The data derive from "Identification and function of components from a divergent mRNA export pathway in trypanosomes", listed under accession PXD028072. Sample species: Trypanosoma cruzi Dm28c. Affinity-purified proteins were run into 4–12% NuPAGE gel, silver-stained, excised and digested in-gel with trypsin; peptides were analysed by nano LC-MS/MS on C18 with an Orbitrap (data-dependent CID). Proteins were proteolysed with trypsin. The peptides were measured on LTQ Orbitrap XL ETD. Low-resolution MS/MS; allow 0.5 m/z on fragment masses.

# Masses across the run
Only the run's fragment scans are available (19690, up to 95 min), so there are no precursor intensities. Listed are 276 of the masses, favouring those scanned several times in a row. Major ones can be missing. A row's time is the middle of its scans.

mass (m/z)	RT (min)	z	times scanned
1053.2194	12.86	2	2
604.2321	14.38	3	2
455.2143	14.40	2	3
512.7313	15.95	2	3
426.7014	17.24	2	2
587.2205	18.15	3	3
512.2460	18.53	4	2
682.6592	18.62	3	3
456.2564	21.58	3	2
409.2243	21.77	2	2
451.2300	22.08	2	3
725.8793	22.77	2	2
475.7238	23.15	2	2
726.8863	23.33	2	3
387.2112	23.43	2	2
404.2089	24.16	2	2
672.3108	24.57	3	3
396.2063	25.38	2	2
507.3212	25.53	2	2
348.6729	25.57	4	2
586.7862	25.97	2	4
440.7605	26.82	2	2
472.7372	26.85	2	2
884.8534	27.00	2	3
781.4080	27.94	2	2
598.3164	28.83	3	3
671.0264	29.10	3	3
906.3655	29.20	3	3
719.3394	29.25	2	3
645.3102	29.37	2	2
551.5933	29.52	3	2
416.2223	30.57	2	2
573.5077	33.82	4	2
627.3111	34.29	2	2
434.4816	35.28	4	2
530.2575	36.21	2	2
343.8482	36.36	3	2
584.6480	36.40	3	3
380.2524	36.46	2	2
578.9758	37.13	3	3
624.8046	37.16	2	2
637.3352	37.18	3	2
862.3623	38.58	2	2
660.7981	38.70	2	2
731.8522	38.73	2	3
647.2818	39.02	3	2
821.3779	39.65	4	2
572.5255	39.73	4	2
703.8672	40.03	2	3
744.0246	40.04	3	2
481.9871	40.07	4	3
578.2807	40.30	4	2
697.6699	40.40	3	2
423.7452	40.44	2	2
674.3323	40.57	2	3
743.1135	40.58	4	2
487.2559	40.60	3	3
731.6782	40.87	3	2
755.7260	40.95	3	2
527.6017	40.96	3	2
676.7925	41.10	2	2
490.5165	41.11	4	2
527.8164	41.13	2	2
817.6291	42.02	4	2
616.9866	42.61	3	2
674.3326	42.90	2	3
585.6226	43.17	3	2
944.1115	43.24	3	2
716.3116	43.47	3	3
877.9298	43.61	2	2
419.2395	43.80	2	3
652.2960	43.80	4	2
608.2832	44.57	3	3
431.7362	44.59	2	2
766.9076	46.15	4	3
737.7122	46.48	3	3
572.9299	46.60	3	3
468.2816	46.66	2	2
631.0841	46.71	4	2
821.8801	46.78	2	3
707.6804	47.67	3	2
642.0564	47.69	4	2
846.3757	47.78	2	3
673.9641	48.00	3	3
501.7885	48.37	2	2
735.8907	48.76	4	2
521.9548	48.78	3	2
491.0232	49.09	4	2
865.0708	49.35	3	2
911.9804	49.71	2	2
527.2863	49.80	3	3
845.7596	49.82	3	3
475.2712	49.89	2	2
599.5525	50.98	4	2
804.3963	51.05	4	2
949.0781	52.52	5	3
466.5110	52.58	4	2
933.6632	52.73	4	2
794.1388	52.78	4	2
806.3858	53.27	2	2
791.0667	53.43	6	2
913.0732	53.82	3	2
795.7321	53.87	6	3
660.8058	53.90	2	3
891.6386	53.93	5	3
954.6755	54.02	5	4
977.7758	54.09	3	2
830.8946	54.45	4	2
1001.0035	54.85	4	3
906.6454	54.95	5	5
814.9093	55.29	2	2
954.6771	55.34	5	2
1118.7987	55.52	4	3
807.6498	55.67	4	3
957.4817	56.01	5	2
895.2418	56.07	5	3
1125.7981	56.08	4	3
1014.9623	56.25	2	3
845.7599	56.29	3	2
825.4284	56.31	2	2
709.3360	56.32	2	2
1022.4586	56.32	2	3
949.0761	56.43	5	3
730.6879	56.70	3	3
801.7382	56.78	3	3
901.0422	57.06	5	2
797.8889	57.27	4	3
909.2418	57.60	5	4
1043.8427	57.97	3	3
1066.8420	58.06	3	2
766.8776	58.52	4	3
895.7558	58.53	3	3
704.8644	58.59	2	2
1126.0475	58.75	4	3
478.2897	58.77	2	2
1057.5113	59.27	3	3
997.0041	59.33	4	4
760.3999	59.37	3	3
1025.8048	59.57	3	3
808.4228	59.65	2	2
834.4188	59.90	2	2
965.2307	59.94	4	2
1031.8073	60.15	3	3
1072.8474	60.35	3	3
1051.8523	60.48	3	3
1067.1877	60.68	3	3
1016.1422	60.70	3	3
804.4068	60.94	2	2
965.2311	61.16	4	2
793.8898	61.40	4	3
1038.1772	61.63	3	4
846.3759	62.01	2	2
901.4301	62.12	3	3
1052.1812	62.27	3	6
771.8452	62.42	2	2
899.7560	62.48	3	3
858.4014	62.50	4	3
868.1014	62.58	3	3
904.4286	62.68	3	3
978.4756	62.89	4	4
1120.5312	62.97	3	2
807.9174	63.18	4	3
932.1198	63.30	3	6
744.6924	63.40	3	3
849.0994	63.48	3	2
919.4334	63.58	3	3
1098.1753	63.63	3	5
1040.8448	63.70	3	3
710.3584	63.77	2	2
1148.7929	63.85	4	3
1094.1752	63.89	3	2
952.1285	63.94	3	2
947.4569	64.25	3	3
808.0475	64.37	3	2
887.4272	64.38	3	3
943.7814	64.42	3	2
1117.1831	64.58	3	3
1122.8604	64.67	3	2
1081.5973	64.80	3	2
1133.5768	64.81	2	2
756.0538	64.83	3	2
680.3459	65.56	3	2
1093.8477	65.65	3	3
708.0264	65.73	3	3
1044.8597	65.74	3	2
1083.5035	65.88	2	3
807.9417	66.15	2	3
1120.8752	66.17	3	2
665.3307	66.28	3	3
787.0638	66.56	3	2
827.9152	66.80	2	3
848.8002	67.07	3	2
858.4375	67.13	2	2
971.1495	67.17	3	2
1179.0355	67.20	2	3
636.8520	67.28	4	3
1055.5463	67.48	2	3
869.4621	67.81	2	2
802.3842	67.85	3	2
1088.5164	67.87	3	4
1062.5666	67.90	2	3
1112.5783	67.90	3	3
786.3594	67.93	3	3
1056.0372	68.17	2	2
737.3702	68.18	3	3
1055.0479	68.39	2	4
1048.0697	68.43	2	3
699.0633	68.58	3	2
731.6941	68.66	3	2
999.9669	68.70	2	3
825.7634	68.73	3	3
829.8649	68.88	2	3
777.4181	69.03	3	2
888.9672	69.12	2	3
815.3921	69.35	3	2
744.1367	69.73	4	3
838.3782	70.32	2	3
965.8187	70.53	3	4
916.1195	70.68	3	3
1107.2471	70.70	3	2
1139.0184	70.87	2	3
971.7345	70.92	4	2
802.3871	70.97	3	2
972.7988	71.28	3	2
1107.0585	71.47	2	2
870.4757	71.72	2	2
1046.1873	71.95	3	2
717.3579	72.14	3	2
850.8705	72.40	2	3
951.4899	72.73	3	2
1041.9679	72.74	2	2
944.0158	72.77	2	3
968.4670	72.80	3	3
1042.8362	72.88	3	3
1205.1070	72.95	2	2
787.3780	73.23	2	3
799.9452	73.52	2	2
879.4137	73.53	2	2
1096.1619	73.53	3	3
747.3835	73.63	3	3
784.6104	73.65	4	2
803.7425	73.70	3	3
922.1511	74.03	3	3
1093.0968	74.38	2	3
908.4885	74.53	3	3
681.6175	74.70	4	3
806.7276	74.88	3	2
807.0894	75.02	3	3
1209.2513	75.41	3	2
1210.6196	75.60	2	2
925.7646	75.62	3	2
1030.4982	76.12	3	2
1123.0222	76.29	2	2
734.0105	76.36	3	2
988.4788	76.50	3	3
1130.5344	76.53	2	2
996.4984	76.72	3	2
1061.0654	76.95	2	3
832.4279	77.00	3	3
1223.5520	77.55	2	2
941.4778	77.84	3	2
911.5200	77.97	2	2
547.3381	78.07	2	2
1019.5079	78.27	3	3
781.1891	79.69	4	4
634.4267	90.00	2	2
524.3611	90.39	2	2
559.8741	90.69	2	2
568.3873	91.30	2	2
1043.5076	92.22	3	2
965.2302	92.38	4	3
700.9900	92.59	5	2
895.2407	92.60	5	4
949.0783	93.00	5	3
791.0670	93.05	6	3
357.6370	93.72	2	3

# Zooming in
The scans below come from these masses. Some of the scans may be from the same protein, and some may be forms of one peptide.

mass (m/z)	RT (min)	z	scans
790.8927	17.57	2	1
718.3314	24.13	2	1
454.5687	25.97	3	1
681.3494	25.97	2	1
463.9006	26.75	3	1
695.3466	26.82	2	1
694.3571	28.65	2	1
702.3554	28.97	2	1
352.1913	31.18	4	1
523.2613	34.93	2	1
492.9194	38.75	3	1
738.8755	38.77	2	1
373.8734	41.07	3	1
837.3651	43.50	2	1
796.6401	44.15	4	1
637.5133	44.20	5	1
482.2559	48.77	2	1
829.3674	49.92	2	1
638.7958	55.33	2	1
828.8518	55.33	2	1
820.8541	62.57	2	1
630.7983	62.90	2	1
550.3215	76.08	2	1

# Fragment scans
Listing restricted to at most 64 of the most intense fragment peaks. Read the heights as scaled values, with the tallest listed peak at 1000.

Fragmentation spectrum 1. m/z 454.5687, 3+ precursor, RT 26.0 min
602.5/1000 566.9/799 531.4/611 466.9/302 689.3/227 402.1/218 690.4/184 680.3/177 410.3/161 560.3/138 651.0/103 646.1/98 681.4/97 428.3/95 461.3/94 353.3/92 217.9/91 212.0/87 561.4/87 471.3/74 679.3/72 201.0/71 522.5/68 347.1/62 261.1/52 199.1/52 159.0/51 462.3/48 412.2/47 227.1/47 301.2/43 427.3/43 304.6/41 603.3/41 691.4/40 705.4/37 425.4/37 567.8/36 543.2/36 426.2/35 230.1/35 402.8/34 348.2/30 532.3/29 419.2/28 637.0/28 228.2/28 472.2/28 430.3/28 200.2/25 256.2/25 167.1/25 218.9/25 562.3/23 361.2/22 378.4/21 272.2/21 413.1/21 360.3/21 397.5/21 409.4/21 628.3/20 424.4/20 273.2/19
Top candidate: ASAAEINPHPAQR (prob. 99%)
From: a variant or close relative of RRM domain-containing protein (C4B63_32g272, A0A2V2VAH9)
Fragment assignments:
471.3  y4
705.4  y6
353.3  y6^2+
410.3  y7^2+
466.9  y8^2+
531.4  y9^2+
566.9  y10^2+
602.5  y11^2+
646.1  y12^2+
159.0  b2
230.1  b3
301.2  b4
430.3  b5
543.2  b6
212.0  b3-18
472.2  y4 isotope

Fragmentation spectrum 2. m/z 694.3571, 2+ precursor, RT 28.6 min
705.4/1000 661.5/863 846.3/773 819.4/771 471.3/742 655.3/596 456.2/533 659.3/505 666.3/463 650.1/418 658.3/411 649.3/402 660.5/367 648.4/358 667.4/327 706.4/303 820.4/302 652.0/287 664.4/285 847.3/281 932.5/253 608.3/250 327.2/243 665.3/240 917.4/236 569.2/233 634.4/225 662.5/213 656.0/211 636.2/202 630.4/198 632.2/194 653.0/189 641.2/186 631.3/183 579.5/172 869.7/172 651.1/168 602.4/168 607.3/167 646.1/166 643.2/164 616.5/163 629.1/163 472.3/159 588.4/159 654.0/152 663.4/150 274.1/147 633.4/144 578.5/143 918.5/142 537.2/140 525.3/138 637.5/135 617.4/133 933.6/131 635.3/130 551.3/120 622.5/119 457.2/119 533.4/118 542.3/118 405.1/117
Against scan 1, the neutral mass is about 26.02 Da heavier. The peaks in common include scan 1's y4, y6 and y11^2+. Shifted by that mass: scan 1's b4 to 327.2, b5 to 456.2, b6 to 569.2.
Top candidate: [+26.0157]-ASAAEINPHPAQR (prob. 60%)
From: a variant or close relative of RRM domain-containing protein (C4B63_32g272, A0A2V2VAH9), if the peptide is right
Fragment assignments:
471.3  y4
608.3  y5
705.4  y6
819.4  y7
932.5  y8
602.4  y11^2+
327.2  b4
456.2  b5
569.2  b6
917.4  b9
551.3  b6-18
666.3  b7-17
457.2  b5 isotope
472.3  y4 isotope
706.4  y6 isotope
820.4  y7 isotope
918.5  b9 isotope
933.6  y8 isotope

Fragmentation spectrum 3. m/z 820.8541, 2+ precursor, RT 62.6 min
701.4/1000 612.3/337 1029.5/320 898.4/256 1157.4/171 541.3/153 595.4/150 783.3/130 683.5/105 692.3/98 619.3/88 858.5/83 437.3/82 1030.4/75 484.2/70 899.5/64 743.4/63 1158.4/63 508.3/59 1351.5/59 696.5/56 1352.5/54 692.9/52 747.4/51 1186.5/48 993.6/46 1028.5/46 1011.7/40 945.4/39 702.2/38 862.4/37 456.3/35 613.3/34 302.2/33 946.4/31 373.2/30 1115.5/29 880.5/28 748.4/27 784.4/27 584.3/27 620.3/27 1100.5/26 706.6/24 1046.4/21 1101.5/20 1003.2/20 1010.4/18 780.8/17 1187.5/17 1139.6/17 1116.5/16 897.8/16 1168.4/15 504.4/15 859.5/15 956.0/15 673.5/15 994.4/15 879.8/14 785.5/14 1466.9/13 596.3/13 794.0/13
Top candidate: [-17.0265]-QQPFGAMDSTSAFDR (prob. 99%)
From: RRM domain-containing protein (C4B63_32g272, A0A2V2VAH9)
Fragment assignments:
437.3  y3
508.3  y4
696.5  y6
783.3  y7
898.4  y8
1029.5  y9
1100.5  y10
1157.4  y11
701.4  y13^2+
484.2  b4
541.3  b5
612.3  b6
743.4  b7
858.5  b8
945.4  b9
1046.4  b10
1351.5  b13
880.5  y8-18
692.3  y13-18^2+
1028.5  b10-18
1115.5  b11-18
1186.5  b12-18
456.3  a4
584.3  a6
595.4  y5 or b6-17
613.3  b6 isotope
784.4  y7 isotope
859.5  b8 isotope
899.5  y8 isotope
1030.4  y9 isotope
1101.5  y10 isotope
1158.4  y11 isotope
1352.5  b13 isotope

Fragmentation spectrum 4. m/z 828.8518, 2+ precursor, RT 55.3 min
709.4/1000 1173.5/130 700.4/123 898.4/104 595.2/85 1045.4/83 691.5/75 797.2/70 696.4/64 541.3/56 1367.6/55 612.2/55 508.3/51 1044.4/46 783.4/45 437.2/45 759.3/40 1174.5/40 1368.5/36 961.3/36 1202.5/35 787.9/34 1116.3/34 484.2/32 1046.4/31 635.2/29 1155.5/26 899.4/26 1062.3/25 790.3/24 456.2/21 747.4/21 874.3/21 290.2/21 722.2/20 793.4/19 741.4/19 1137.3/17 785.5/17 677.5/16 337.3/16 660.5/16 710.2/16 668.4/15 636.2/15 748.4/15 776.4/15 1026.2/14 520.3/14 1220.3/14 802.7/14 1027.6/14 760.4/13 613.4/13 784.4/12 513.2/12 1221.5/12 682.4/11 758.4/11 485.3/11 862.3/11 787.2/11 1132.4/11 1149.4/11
Against scan 3, this peptide measures about 16.00 Da heavier. The peaks in common include scan 3's b4, b5, b6, y3, y4, y6, y7 and y8. Shifted by that mass: that scan's b7 to 759.3, b8 to 874.3, b9 to 961.3, b10 to 1062.3, b13 to 1367.6.
Top candidate: [-17.0265]-QQPFGAM[+15.9949]DSTSAFDR (prob. 99%)
From: RRM domain-containing protein (C4B63_32g272, A0A2V2VAH9)
Fragment assignments:
290.2  y2
437.2  y3
508.3  y4
696.4  y6
783.4  y7
898.4  y8
1045.4  y9
1116.3  y10
1173.5  y11
709.4  y13^2+
484.2  b4
541.3  b5
612.2  b6
759.3  b7
874.3  b8
961.3  b9
1062.3  b10
1149.4  b11
1367.6  b13
1155.5  y11-18
700.4  y13-18^2+
1044.4  b10-18
1202.5  b12-18
456.2  a4
595.2  y5 or b6-17
485.3  b4 isotope
760.4  b7 isotope
784.4  y7 isotope
899.4  y8 isotope
1046.4  y9 isotope
1174.5  y11 isotope
1368.5  b13 isotope

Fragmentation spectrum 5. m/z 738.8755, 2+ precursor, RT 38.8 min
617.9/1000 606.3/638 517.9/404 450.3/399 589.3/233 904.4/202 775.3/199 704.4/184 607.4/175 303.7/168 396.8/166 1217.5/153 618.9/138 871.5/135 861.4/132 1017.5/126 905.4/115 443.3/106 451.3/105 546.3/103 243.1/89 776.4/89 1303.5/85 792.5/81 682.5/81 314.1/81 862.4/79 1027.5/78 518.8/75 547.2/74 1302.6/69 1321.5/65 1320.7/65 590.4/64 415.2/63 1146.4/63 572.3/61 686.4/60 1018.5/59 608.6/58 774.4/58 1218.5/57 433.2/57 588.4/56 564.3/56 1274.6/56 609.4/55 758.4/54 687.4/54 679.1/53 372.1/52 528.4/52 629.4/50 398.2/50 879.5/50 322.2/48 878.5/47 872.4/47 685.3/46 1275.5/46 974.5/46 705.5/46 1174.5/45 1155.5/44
Top candidate: IEAELEADRQFR (prob. 99%)
From: RRM domain-containing protein (C4B63_32g272, A0A2V2VAH9)
Fragment assignments:
322.2  y2
450.3  y3
606.3  y4
792.5  y6
396.8  y6^2+
517.9  y8^2+
617.9  y10^2+
682.5  y11^2+
243.1  b2
314.1  b3
443.3  b4
685.3  b6
871.5  b8
1027.5  b9
1155.5  b10
1302.6  b11
433.2  y3-17
588.4  y4-18
589.3  y4-17
704.4  y5-17
774.4  y6-18
775.3  y6-17
904.4  y7-17
1017.5  y8-17
1217.5  y10-17
415.2  a4
528.4  a5
451.3  y3 isotope
590.4  y4-17 isotope
607.4  y4 isotope
705.5  y5-17 isotope
776.4  y6-17 isotope
872.4  b8 isotope
905.4  y7-17 isotope
1018.5  y8-17 isotope
1218.5  y10-17 isotope

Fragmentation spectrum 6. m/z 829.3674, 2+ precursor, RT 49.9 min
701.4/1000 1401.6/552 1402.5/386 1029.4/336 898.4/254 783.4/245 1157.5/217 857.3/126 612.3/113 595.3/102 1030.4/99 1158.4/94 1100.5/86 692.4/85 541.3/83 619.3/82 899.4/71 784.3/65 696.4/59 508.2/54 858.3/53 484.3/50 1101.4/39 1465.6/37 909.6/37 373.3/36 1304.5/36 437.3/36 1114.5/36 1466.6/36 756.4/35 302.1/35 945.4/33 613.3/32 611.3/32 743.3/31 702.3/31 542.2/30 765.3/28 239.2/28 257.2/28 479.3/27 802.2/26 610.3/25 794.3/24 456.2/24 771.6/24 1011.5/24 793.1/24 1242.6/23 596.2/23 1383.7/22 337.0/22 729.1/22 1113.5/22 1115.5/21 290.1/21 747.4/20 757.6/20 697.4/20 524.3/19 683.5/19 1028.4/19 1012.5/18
Against scan 3, this peptide measures about 17.03 Da heavier. Shared peaks include that scan's y4, y6, y7, y8, y9, y10, y11 and y13^2+.
Top candidate: QQPFGAMDSTSAFDR (prob. 99%)
From: RRM domain-containing protein (C4B63_32g272, A0A2V2VAH9)
Fragment assignments:
290.1  y2
437.3  y3
508.2  y4
595.3  y5
696.4  y6
783.4  y7
898.4  y8
1029.4  y9
1100.5  y10
1157.5  y11
1304.5  y12
1401.6  y13
701.4  y13^2+
257.2  b2
1011.5  y9-18
1383.7  y13-18
692.4  y13-18^2+
239.2  b2-18
337.0  b3-17
484.3  b4-17
541.3  b5-17
611.3  b6-18
612.3  b6-17
743.3  b7-17
857.3  b8-18
945.4  b9-17
1465.6  b14-18
542.2  b5-17 isotope
596.2  y5 isotope
613.3  b6-17 isotope
697.4  y6 isotope
784.3  y7 isotope
899.4  y8 isotope
1030.4  y9 isotope
1101.4  y10 isotope
1158.4  y11 isotope
1402.5  y13 isotope

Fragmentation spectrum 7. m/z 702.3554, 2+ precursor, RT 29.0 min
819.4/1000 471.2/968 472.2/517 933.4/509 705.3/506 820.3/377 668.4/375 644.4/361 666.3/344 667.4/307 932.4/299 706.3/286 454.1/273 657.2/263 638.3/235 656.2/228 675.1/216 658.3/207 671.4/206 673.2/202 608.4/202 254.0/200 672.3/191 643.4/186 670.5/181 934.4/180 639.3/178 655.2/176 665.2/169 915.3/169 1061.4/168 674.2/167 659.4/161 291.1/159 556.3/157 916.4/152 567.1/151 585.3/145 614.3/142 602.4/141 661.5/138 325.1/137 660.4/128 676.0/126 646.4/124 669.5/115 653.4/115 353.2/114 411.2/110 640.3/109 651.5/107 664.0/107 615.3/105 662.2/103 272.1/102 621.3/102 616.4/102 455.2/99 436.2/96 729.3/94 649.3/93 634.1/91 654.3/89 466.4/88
Against scan 1, the neutral mass is about 42.01 Da heavier. Recurring here: scan 1's y4, y6, y6^2+ and y11^2+. Moved by the same mass: scan 1's b3 to 272.1, b6 to 585.3.
Top candidate: [+42.0106]-ASAAEINPHPAQR (prob. 70%)
From: a variant or close relative of RRM domain-containing protein (C4B63_32g272, A0A2V2VAH9), if the peptide is right
Fragment assignments:
471.2  y4
608.4  y5
705.3  y6
353.2  y6^2+
819.4  y7
932.4  y8
1061.4  y9
602.4  y11^2+
272.1  b3
585.3  b6
933.4  b9
254.0  b3-18
325.1  b4-18
454.1  b5-18
455.2  b5-18 isotope
706.3  y6 isotope
820.3  y7 isotope
934.4  b9 isotope

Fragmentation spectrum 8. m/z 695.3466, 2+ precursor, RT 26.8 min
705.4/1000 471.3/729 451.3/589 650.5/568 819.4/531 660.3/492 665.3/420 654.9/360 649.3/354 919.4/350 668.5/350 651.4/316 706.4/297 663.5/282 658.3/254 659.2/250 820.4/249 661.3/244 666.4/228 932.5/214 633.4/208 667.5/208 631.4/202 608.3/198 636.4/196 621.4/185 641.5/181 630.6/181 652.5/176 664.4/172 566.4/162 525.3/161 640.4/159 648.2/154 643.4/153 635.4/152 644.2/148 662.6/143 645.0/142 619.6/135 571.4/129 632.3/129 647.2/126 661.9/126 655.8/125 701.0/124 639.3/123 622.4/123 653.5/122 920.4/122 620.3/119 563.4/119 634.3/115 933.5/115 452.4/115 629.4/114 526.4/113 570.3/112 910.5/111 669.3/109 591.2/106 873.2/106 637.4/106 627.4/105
Top candidate: AS[+27.9949]AAEINPHPAQR (prob. 75%); [+27.9949]-ASAAEINPHPAQR (prob. 5%)
Localization is not certain.
From: a variant or close relative of RRM domain-containing protein (C4B63_32g272, A0A2V2VAH9), if the peptide is right
Fragment assignments (first sequence):
471.3  y4
608.3  y5
705.4  y6
819.4  y7
932.5  y8
919.4  b9
706.4  y6 isotope
820.4  y7 isotope
920.4  b9 isotope
933.5  y8 isotope

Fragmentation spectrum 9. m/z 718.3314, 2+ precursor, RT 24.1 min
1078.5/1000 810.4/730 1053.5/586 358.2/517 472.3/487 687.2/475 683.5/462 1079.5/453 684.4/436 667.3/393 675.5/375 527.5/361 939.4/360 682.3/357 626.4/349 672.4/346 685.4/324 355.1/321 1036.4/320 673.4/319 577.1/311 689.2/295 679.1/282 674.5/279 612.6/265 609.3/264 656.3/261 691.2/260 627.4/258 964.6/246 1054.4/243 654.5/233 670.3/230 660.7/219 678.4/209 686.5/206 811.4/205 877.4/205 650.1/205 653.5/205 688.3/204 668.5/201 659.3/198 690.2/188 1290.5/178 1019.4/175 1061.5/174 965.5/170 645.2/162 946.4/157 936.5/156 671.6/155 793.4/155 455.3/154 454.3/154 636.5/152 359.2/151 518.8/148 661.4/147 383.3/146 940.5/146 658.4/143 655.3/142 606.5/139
Top candidate: [-17.0265]-QTAVNENSHNPNK (prob. 99%)
From: 40S ribosomal protein S11 (TCDM_13980, V5BHG4)
Fragment assignments:
358.2  y3
472.3  y4
609.3  y5
810.4  y7
939.4  y8
1053.5  y9
527.5  y9^2+
577.1  y10^2+
383.3  b4
626.4  b6
964.6  b9
1078.5  b10
454.3  y4-18
678.4  y6-18
793.4  y7-17
946.4  b9-18
1061.5  b10-17
936.5  a9
359.2  y3 isotope
811.4  y7 isotope
940.5  y8 isotope
965.5  b9 isotope
1054.4  y9 isotope
1079.5  b10 isotope

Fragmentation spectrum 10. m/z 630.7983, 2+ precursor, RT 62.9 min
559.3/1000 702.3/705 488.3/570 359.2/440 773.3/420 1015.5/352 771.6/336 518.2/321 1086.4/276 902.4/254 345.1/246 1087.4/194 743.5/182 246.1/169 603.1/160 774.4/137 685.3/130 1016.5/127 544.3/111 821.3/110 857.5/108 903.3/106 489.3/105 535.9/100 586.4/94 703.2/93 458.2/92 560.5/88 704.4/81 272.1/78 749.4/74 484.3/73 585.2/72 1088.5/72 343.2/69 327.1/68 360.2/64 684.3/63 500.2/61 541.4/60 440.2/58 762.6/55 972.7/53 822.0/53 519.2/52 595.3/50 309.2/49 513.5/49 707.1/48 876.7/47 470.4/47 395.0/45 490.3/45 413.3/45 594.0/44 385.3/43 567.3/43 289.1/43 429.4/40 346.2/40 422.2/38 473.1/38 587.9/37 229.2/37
Top candidate: [+42.0106]-MDDNLAAEIAR (prob. 99%)
From: RRM domain-containing protein (C4B63_32g272, A0A2V2VAH9)
Fragment assignments:
246.1  y2
359.2  y3
488.3  y4
559.3  y5
743.5  y7
857.5  y8
429.4  y8^2+
972.7  y9
544.3  y10^2+
289.1  b2
518.2  b4
702.3  b6
773.3  b7
902.4  b8
1015.5  b9
1086.4  b10
229.2  y2-17
470.4  y4-18
541.4  y5-18
500.2  b4-18
684.3  b6-18
685.3  b6-17
360.2  y3 isotope
489.3  y4 isotope
519.2  b4 isotope
560.5  y5 isotope
703.2  b6 isotope
774.4  b7 isotope
903.3  b8 isotope
1016.5  b9 isotope
1087.4  b10 isotope

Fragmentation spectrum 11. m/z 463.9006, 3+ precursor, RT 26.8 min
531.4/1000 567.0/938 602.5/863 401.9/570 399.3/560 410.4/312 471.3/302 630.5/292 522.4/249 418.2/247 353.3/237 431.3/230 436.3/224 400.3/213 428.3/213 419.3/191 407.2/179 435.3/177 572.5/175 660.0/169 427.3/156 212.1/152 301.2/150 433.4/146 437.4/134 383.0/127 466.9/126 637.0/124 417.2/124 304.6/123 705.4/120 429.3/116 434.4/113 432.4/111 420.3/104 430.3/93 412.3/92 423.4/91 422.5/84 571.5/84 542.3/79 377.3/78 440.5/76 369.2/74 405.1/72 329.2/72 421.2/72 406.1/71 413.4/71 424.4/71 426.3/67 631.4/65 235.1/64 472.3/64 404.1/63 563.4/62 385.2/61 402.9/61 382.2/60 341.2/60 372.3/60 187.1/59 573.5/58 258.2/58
Compared with scan 1, the neutral mass is about 28.00 Da heavier. Shared peaks include that scan's y4, y6, y6^2+, y7^2+, y8^2+, y9^2+, y10^2+ and y11^2+. Moved by the same mass, divided by the ion's charge: that scan's b2 to 187.1, b3 to 258.2, b4 to 329.2, y12^2+ to 660.0.
Top candidate: AS[+27.9949]AAEINPHPAQR (prob. 80%); [+27.9949]-ASAAEINPHPAQR (prob. 5%)
Localization is not certain.
From: a variant or close relative of RRM domain-containing protein (C4B63_32g272, A0A2V2VAH9)
Fragment assignments (first sequence):
471.3  y4
705.4  y6
353.3  y6^2+
410.4  y7^2+
466.9  y8^2+
531.4  y9^2+
567.0  y10^2+
602.5  y11^2+
660.0  y12^2+
187.1  b2
258.2  b3
329.2  b4
401.9  y11^3+ or y7-17^2+
472.3  y4 isotope

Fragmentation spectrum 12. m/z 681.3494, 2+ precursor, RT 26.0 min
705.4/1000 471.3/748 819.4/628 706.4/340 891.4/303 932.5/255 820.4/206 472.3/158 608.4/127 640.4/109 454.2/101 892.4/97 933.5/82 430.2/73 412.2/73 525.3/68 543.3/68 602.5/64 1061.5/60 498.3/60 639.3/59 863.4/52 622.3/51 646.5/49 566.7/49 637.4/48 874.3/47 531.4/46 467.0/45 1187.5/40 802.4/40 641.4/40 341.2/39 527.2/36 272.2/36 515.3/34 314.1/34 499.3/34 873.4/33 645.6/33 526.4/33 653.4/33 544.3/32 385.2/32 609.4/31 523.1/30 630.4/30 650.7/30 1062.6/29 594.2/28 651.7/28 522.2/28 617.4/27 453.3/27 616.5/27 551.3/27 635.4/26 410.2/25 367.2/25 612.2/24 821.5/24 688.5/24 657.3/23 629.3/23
Same neutral mass as scan 1, in a different charge state and at about the same time. Recurring here: that scan's b5, b6, y4, y6 and y7^2+.
Top candidate: ASAAEINPHPAQR (prob. 99%)
From: a variant or close relative of RRM domain-containing protein (C4B63_32g272, A0A2V2VAH9)
Fragment assignments:
471.3  y4
608.4  y5
705.4  y6
819.4  y7
410.2  y7^2+
932.5  y8
1061.5  y9
430.2  b5
543.3  b6
657.3  b7
891.4  b9
1187.5  b12
453.3  y4-18
454.2  y4-17
802.4  y7-17
412.2  b5-18
525.3  b6-18
639.3  b7-18
640.4  b7-17
873.4  b9-18
874.3  b9-17
515.3  a6
629.3  a7
863.4  a9
472.3  y4 isotope
544.3  b6 isotope
609.4  y5 isotope
641.4  b7-17 isotope
706.4  y6 isotope
820.4  y7 isotope
892.4  b9 isotope
933.5  y8 isotope
1062.6  y9 isotope

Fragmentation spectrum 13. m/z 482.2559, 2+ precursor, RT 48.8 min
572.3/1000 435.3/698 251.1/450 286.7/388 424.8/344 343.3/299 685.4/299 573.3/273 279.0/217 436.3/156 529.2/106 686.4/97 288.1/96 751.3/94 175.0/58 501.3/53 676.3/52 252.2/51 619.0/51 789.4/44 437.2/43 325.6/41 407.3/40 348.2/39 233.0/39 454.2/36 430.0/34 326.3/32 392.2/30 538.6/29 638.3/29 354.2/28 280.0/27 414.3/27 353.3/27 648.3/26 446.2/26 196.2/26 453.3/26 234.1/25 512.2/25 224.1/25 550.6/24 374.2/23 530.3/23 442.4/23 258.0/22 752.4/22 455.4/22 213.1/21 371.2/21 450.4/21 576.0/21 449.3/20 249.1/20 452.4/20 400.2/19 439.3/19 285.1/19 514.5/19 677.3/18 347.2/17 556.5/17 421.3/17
Top candidate: DYLHFIR (prob. 99%)
From: 40S ribosomal protein S11 (TCDM_13980, V5BHG4)
Fragment assignments:
175.0  y1
288.1  y2
435.3  y3
572.3  y4
286.7  y4^2+
685.4  y5
343.3  y5^2+
424.8  y6^2+
279.0  b2
392.2  b3
529.2  b4
676.3  b5
789.4  b6
374.2  b3-18
251.1  a2
501.3  a4
648.3  a5
436.3  y3 isotope
530.3  b4 isotope
573.3  y4 isotope
677.3  b5 isotope
686.4  y5 isotope

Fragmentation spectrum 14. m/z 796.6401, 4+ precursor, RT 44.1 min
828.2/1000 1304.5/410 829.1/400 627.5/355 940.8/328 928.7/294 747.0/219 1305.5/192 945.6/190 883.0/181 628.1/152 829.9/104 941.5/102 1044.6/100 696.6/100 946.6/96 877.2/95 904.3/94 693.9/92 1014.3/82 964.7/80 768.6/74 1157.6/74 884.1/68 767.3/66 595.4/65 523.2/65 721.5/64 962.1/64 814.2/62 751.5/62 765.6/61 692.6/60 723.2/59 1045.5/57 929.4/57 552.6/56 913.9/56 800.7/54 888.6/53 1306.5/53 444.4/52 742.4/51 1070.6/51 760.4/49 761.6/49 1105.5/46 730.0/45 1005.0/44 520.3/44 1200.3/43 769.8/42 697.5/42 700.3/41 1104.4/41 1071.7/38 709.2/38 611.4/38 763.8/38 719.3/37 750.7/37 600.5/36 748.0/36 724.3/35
Top candidate: SLTVHC[+57.0215]SPC[+57.0215]FDPKPGDEVIVGQC[+57.0215]RPLSK (prob. 99%)
From: 40S ribosomal protein S11 (TCDM_13980, V5BHG4)
Fragment assignments:
444.4  y4
600.5  y5
760.4  y6
888.6  y7
945.6  y8
1044.6  y9
1157.6  y10
828.2  y15^2+
940.8  y17^2+
627.5  y17^3+
1200.3  y21^2+
928.7  y24^3+
1304.5  b11
964.7  b17^2+
1014.3  b18^2+
1070.6  b19^2+
742.4  y6-18
883.0  y23^3+ or y16-18^2+
946.6  y8 isotope
1045.5  y9 isotope
1305.5  b11 isotope

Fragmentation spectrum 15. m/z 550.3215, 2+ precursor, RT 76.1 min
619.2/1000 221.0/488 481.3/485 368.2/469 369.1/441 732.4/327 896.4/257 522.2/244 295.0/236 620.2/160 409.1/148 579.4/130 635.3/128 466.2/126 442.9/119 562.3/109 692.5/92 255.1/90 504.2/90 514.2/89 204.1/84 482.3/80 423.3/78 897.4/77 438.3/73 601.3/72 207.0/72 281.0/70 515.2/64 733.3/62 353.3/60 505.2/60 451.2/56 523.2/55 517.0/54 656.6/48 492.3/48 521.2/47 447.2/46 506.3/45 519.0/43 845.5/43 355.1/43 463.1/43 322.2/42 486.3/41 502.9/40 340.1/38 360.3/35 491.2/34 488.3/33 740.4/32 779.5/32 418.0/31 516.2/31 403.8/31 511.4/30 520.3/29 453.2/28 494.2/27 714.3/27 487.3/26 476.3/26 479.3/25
Top candidate: [+42.0106]-IIVIGDSGVGK (prob. 85%)
From: Rab1 small GTP-binding protein (TCDM_03326, V5DKQ7)
Fragment assignments:
204.1  y2
360.3  y4
447.2  y5
562.3  y6
619.2  y7
732.4  y8
368.2  b3
481.3  b4
740.4  b7
896.4  b9
601.3  y7-18
714.3  y8-18
520.3  b5-18
635.3  b6-18
779.5  b8-18
340.1  a3
482.3  b4 isotope
620.2  y7 isotope
733.3  y8 isotope
897.4  b9 isotope

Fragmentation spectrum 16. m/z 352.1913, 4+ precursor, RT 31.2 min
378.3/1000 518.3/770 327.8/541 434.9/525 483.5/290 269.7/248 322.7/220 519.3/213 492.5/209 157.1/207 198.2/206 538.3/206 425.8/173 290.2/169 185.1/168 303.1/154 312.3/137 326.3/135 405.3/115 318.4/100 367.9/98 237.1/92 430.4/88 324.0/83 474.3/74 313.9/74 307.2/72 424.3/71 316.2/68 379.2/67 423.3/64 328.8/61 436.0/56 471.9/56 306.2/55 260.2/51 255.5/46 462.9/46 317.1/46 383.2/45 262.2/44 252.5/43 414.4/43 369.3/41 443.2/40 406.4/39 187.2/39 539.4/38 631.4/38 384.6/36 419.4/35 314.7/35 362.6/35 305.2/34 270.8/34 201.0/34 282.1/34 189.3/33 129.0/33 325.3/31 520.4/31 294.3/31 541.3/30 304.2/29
Top candidate: VHSVDLTLQHEK (prob. 99%)
From: 40S ribosomal protein S11 (TCDM_13980, V5BHG4)
Fragment assignments:
541.3  y4
327.8  y5^2+
378.3  y6^2+
434.9  y7^2+
290.2  y7^3+
492.5  y8^2+
237.1  b2
324.0  b3
423.3  b4
538.3  b5
269.7  b5^2+
326.3  b6^2+
367.9  b7-18^2+
539.4  b5 isotope

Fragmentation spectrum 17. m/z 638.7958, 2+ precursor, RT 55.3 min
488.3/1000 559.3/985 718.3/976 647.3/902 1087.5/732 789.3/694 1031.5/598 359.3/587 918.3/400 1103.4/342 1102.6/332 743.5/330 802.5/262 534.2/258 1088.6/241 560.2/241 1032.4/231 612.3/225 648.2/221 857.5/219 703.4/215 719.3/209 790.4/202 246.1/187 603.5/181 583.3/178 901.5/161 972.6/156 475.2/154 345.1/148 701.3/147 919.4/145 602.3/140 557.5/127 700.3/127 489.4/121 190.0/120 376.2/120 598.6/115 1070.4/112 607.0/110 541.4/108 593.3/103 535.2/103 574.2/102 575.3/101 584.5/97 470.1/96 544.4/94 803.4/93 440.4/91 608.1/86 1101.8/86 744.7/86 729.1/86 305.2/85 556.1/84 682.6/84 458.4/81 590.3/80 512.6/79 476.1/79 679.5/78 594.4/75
Compared with scan 10, this peptide measures about 15.99 Da heavier. Recurring here: that scan's y2, y3, y4, y5, y7, y8, y9 and y10^2+. Shifted by that mass: scan 10's b2 to 305.2, b4 to 534.2, b6 to 718.3, b7 to 789.3, b8 to 918.3.
Top candidate: [+42.0106]-M[+15.9949]DDNLAAEIAR (prob. 99%)
From: RRM domain-containing protein (C4B63_32g272, A0A2V2VAH9)
Fragment assignments:
246.1  y2
359.3  y3
488.3  y4
559.3  y5
743.5  y7
857.5  y8
972.6  y9
1087.5  y10
544.4  y10^2+
190.0  b1
305.2  b2
534.2  b4
647.3  b5
718.3  b6
789.3  b7
918.3  b8
1031.5  b9
1102.6  b10
612.3  y6-18
700.3  b6-18
701.3  b6-17
489.4  y4 isotope
535.2  b4 isotope
560.2  y5 isotope
648.2  b5 isotope
719.3  b6 isotope
790.4  b7 isotope
919.4  b8 isotope
1032.4  b9 isotope
1088.6  y10 isotope

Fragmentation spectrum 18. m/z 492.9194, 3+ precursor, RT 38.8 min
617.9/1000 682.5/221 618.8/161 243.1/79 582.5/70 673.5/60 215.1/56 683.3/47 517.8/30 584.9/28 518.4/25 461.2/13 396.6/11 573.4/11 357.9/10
Same neutral mass as scan 5, in a different charge state and at about the same time. Recurring here: that scan's b2, y8^2+, y10^2+ and y11^2+.
Top candidate: IEAELEADRQFR (prob. 99%)
From: RRM domain-containing protein (C4B63_32g272, A0A2V2VAH9)
Fragment assignments:
517.8  y8^2+
582.5  y9^2+
617.9  y10^2+
682.5  y11^2+
243.1  b2
673.5  y11-18^2+
215.1  a2

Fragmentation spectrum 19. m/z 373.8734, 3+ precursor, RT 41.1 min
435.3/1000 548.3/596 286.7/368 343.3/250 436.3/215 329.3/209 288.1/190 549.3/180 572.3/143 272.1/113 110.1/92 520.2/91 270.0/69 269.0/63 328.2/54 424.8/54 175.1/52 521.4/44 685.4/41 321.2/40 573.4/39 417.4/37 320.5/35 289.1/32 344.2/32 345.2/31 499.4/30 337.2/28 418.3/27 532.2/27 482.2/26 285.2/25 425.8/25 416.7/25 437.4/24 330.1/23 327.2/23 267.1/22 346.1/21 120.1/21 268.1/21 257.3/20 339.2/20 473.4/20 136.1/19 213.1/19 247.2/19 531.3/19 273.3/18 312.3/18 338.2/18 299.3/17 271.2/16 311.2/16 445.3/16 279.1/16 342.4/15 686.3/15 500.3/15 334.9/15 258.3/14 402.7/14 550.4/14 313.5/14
Relative to scan 13, this peptide measures about 156.10 Da heavier. Shared peaks include scan 13's y1, y2, y3, y4, y4^2+ and y6^2+. Shifted by that mass: that scan's b3 to 548.3 (b4 here).
Top candidate: RDYLHFIR (prob. 99%)
From: 40S ribosomal protein S11 (TCDM_13980, V5BHG4)
Fragment assignments:
175.1  y1
288.1  y2
435.3  y3
572.3  y4
286.7  y4^2+
424.8  y6^2+
272.1  b2
548.3  b4
520.2  a4
343.3  b5^2+ or y5^2+
110.1  H immonium
120.1  F immonium
436.3  y3 isotope
549.3  b4 isotope
573.4  y4 isotope

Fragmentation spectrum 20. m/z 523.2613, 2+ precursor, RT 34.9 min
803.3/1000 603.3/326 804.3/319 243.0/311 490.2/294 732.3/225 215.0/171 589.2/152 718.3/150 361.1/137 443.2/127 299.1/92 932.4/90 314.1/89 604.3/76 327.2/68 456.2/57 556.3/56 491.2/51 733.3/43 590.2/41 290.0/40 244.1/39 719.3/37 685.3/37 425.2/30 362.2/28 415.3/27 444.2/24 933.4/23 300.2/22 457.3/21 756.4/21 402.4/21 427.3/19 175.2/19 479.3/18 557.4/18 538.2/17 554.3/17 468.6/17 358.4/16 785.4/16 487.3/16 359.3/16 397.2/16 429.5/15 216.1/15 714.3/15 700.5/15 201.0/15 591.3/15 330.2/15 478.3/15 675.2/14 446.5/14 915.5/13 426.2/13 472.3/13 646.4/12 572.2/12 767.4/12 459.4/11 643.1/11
Compared with scan 5, the neutral mass is about 431.23 Da lighter. Recurring here: that scan's b2, b3, b4 and b6. Shifted by that mass, divided by the ion's charge: that scan's y6 to 361.1 (y3 here), y10^2+ to 402.4 (y7^2+ here).
Top candidate: IEAELEADR (prob. 99%)
From: RRM domain-containing protein (C4B63_32g272, A0A2V2VAH9)
Fragment assignments:
290.0  y2
361.1  y3
490.2  y4
603.3  y5
732.3  y6
803.3  y7
402.4  y7^2+
932.4  y8
243.0  b2
314.1  b3
443.2  b4
556.3  b5
685.3  b6
756.4  b7
425.2  b4-18
215.0  a2
415.3  a4
362.2  y3 isotope
444.2  b4 isotope
491.2  y4 isotope
557.4  b5 isotope
604.3  y5 isotope
733.3  y6 isotope
804.3  y7 isotope
933.4  y8 isotope

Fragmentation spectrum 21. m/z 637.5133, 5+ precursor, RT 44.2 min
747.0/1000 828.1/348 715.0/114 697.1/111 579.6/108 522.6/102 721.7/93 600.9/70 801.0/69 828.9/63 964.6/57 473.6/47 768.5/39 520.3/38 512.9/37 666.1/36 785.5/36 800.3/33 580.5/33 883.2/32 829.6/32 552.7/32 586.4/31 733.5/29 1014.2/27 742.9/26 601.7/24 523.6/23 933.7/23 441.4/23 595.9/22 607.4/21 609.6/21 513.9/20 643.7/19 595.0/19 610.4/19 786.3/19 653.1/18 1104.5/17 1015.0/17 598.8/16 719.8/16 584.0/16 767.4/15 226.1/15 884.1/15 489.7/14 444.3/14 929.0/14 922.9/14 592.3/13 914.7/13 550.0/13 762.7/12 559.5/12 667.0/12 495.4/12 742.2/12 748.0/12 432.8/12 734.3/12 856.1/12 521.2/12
Same neutral mass as scan 14, at another charge and at about the same time. Shared peaks include scan 14's b17^2+, b18^2+ and y15^2+.
Top candidate: SLTVHC[+57.0215]SPC[+57.0215]FDPKPGDEVIVGQC[+57.0215]RPLSK (prob. 99%)
From: 40S ribosomal protein S11 (TCDM_13980, V5BHG4)
Fragment assignments:
522.6  y9^2+
579.6  y10^2+
828.1  y15^2+
715.0  y19^3+
829.6  y22^3+
785.5  b7
964.6  b17^2+
1014.2  b18^2+
747.0  b20^3+
786.3  b7 isotope

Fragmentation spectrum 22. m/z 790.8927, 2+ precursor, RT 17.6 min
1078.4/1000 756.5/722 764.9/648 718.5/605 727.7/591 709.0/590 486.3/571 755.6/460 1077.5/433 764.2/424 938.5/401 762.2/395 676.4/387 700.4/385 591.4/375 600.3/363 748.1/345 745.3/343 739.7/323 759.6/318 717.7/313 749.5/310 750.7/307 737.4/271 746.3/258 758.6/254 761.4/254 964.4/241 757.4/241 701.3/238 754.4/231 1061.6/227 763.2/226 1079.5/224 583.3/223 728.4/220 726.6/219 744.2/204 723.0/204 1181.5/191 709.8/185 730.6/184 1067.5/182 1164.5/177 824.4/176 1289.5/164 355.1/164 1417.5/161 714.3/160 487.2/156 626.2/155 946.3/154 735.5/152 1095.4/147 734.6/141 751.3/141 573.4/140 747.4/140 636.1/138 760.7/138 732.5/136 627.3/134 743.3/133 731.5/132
Top candidate: QTAVNENSHNPNKK (prob. 99%)
From: 40S ribosomal protein S11 (TCDM_13980, V5BHG4)
Fragment assignments:
486.3  y4
600.3  y5
737.4  y6
824.4  y7
938.5  y8
1067.5  y9
1181.5  y10
591.4  y10^2+
676.4  y12^2+
1095.4  b10
583.3  y5-17
626.2  b6-17
964.4  b9-17
1077.5  b10-18
1289.5  b12-17
1417.5  b13-17
1164.5  y10-17 or a11
487.2  y4 isotope

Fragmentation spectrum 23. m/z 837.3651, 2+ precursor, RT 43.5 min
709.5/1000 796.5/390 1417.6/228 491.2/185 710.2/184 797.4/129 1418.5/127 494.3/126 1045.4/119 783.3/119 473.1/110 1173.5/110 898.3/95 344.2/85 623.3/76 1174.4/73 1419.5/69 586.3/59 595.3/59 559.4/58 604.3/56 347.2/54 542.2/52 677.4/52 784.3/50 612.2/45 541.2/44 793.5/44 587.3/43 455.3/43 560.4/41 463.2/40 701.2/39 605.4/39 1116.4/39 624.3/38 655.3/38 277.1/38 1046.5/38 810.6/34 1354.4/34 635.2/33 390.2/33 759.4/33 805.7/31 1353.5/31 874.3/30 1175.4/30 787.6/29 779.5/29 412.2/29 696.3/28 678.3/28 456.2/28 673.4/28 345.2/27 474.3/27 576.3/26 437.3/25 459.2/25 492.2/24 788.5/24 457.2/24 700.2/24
Compared with scan 6, this peptide measures about 16.00 Da heavier. Shared peaks include that scan's y3, y5, y6, y7 and y8. Moved by the same mass, divided by the ion's charge: scan 6's y9 to 1045.4, y10 to 1116.4, y11 to 1173.5, y13 to 1417.6, y13^2+ to 709.5.
Top candidate: QQPFGAM[+15.9949]DSTSAFDR (prob. 99%)
From: RRM domain-containing protein (C4B63_32g272, A0A2V2VAH9)
Fragment assignments:
437.3  y3
595.3  y5
696.3  y6
783.3  y7
898.3  y8
1045.4  y9
1116.4  y10
1173.5  y11
1417.6  y13
709.5  y13^2+
491.2  y4-17
541.2  b5-17
612.2  b6-17
759.4  b7-17
874.3  b8-17
473.1  a4
492.2  y4-17 isotope
784.3  y7 isotope
1046.5  y9 isotope
1174.4  y11 isotope
1418.5  y13 isotope

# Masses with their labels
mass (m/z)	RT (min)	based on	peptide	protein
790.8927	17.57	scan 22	QTAVNENSHNPNKK	40S ribosomal protein S11 (V5BHG4)
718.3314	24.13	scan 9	[-17.0265]-QTAVNENSHNPNK	40S ribosomal protein S11 (V5BHG4)
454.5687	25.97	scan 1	ASAAEINPHPAQR	a variant or close relative of RRM domain-containing protein (A0A2V2VAH9)
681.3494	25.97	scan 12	ASAAEINPHPAQR	a variant or close relative of RRM domain-containing protein (A0A2V2VAH9)
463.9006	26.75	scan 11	AS[+27.9949]AAEINPHPAQR (site uncertain)	a variant or close relative of RRM domain-containing protein (A0A2V2VAH9)
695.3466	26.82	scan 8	AS[+27.9949]AAEINPHPAQR (uncertain)	a variant or close relative of RRM domain-containing protein (A0A2V2VAH9), if the peptide is right
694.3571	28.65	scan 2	[+26.0157]-ASAAEINPHPAQR (uncertain)	a variant or close relative of RRM domain-containing protein (A0A2V2VAH9), if the peptide is right
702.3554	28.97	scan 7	[+42.0106]-ASAAEINPHPAQR (uncertain)	a variant or close relative of RRM domain-containing protein (A0A2V2VAH9), if the peptide is right
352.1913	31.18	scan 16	VHSVDLTLQHEK	40S ribosomal protein S11 (V5BHG4)
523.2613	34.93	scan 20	IEAELEADR	RRM domain-containing protein (A0A2V2VAH9)
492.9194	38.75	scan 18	IEAELEADRQFR	RRM domain-containing protein (A0A2V2VAH9)
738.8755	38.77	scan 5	IEAELEADRQFR	RRM domain-containing protein (A0A2V2VAH9)
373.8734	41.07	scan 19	RDYLHFIR	40S ribosomal protein S11 (V5BHG4)
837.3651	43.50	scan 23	QQPFGAM[+15.9949]DSTSAFDR	RRM domain-containing protein (A0A2V2VAH9)
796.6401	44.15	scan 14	SLTVHC[+57.0215]SPC[+57.0215]FDPKPGDEVIVGQC[+57.0215]RPLSK	40S ribosomal protein S11 (V5BHG4)
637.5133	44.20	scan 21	SLTVHC[+57.0215]SPC[+57.0215]FDPKPGDEVIVGQC[+57.0215]RPLSK	40S ribosomal protein S11 (V5BHG4)
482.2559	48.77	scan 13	DYLHFIR	40S ribosomal protein S11 (V5BHG4)
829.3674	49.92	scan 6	QQPFGAMDSTSAFDR	RRM domain-containing protein (A0A2V2VAH9)
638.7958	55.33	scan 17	[+42.0106]-M[+15.9949]DDNLAAEIAR	RRM domain-containing protein (A0A2V2VAH9)
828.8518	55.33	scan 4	[-17.0265]-QQPFGAM[+15.9949]DSTSAFDR	RRM domain-containing protein (A0A2V2VAH9)
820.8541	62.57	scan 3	[-17.0265]-QQPFGAMDSTSAFDR	RRM domain-containing protein (A0A2V2VAH9)
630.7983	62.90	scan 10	[+42.0106]-MDDNLAAEIAR	RRM domain-containing protein (A0A2V2VAH9)
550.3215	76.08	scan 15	[+42.0106]-IIVIGDSGVGK	Rab1 small GTP-binding protein (V5DKQ7)

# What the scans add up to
- Scans 1, 3, 4, 5, 6, 10, 11, 12, 17, 18, 20 and 23: 5 peptides of RRM domain-containing protein (C4B63_32g272, A0A2V2VAH9) or of its close relatives. Scans 2, 7 and 8 may belong here too.
- Scans 9, 13, 14, 16, 19, 21 and 22: 6 peptides of 40S ribosomal protein S11 (TCDM_13980, V5BHG4). These scans cover residues 10-21, 26-39, 103-110 and 121-148 of its 173 residues.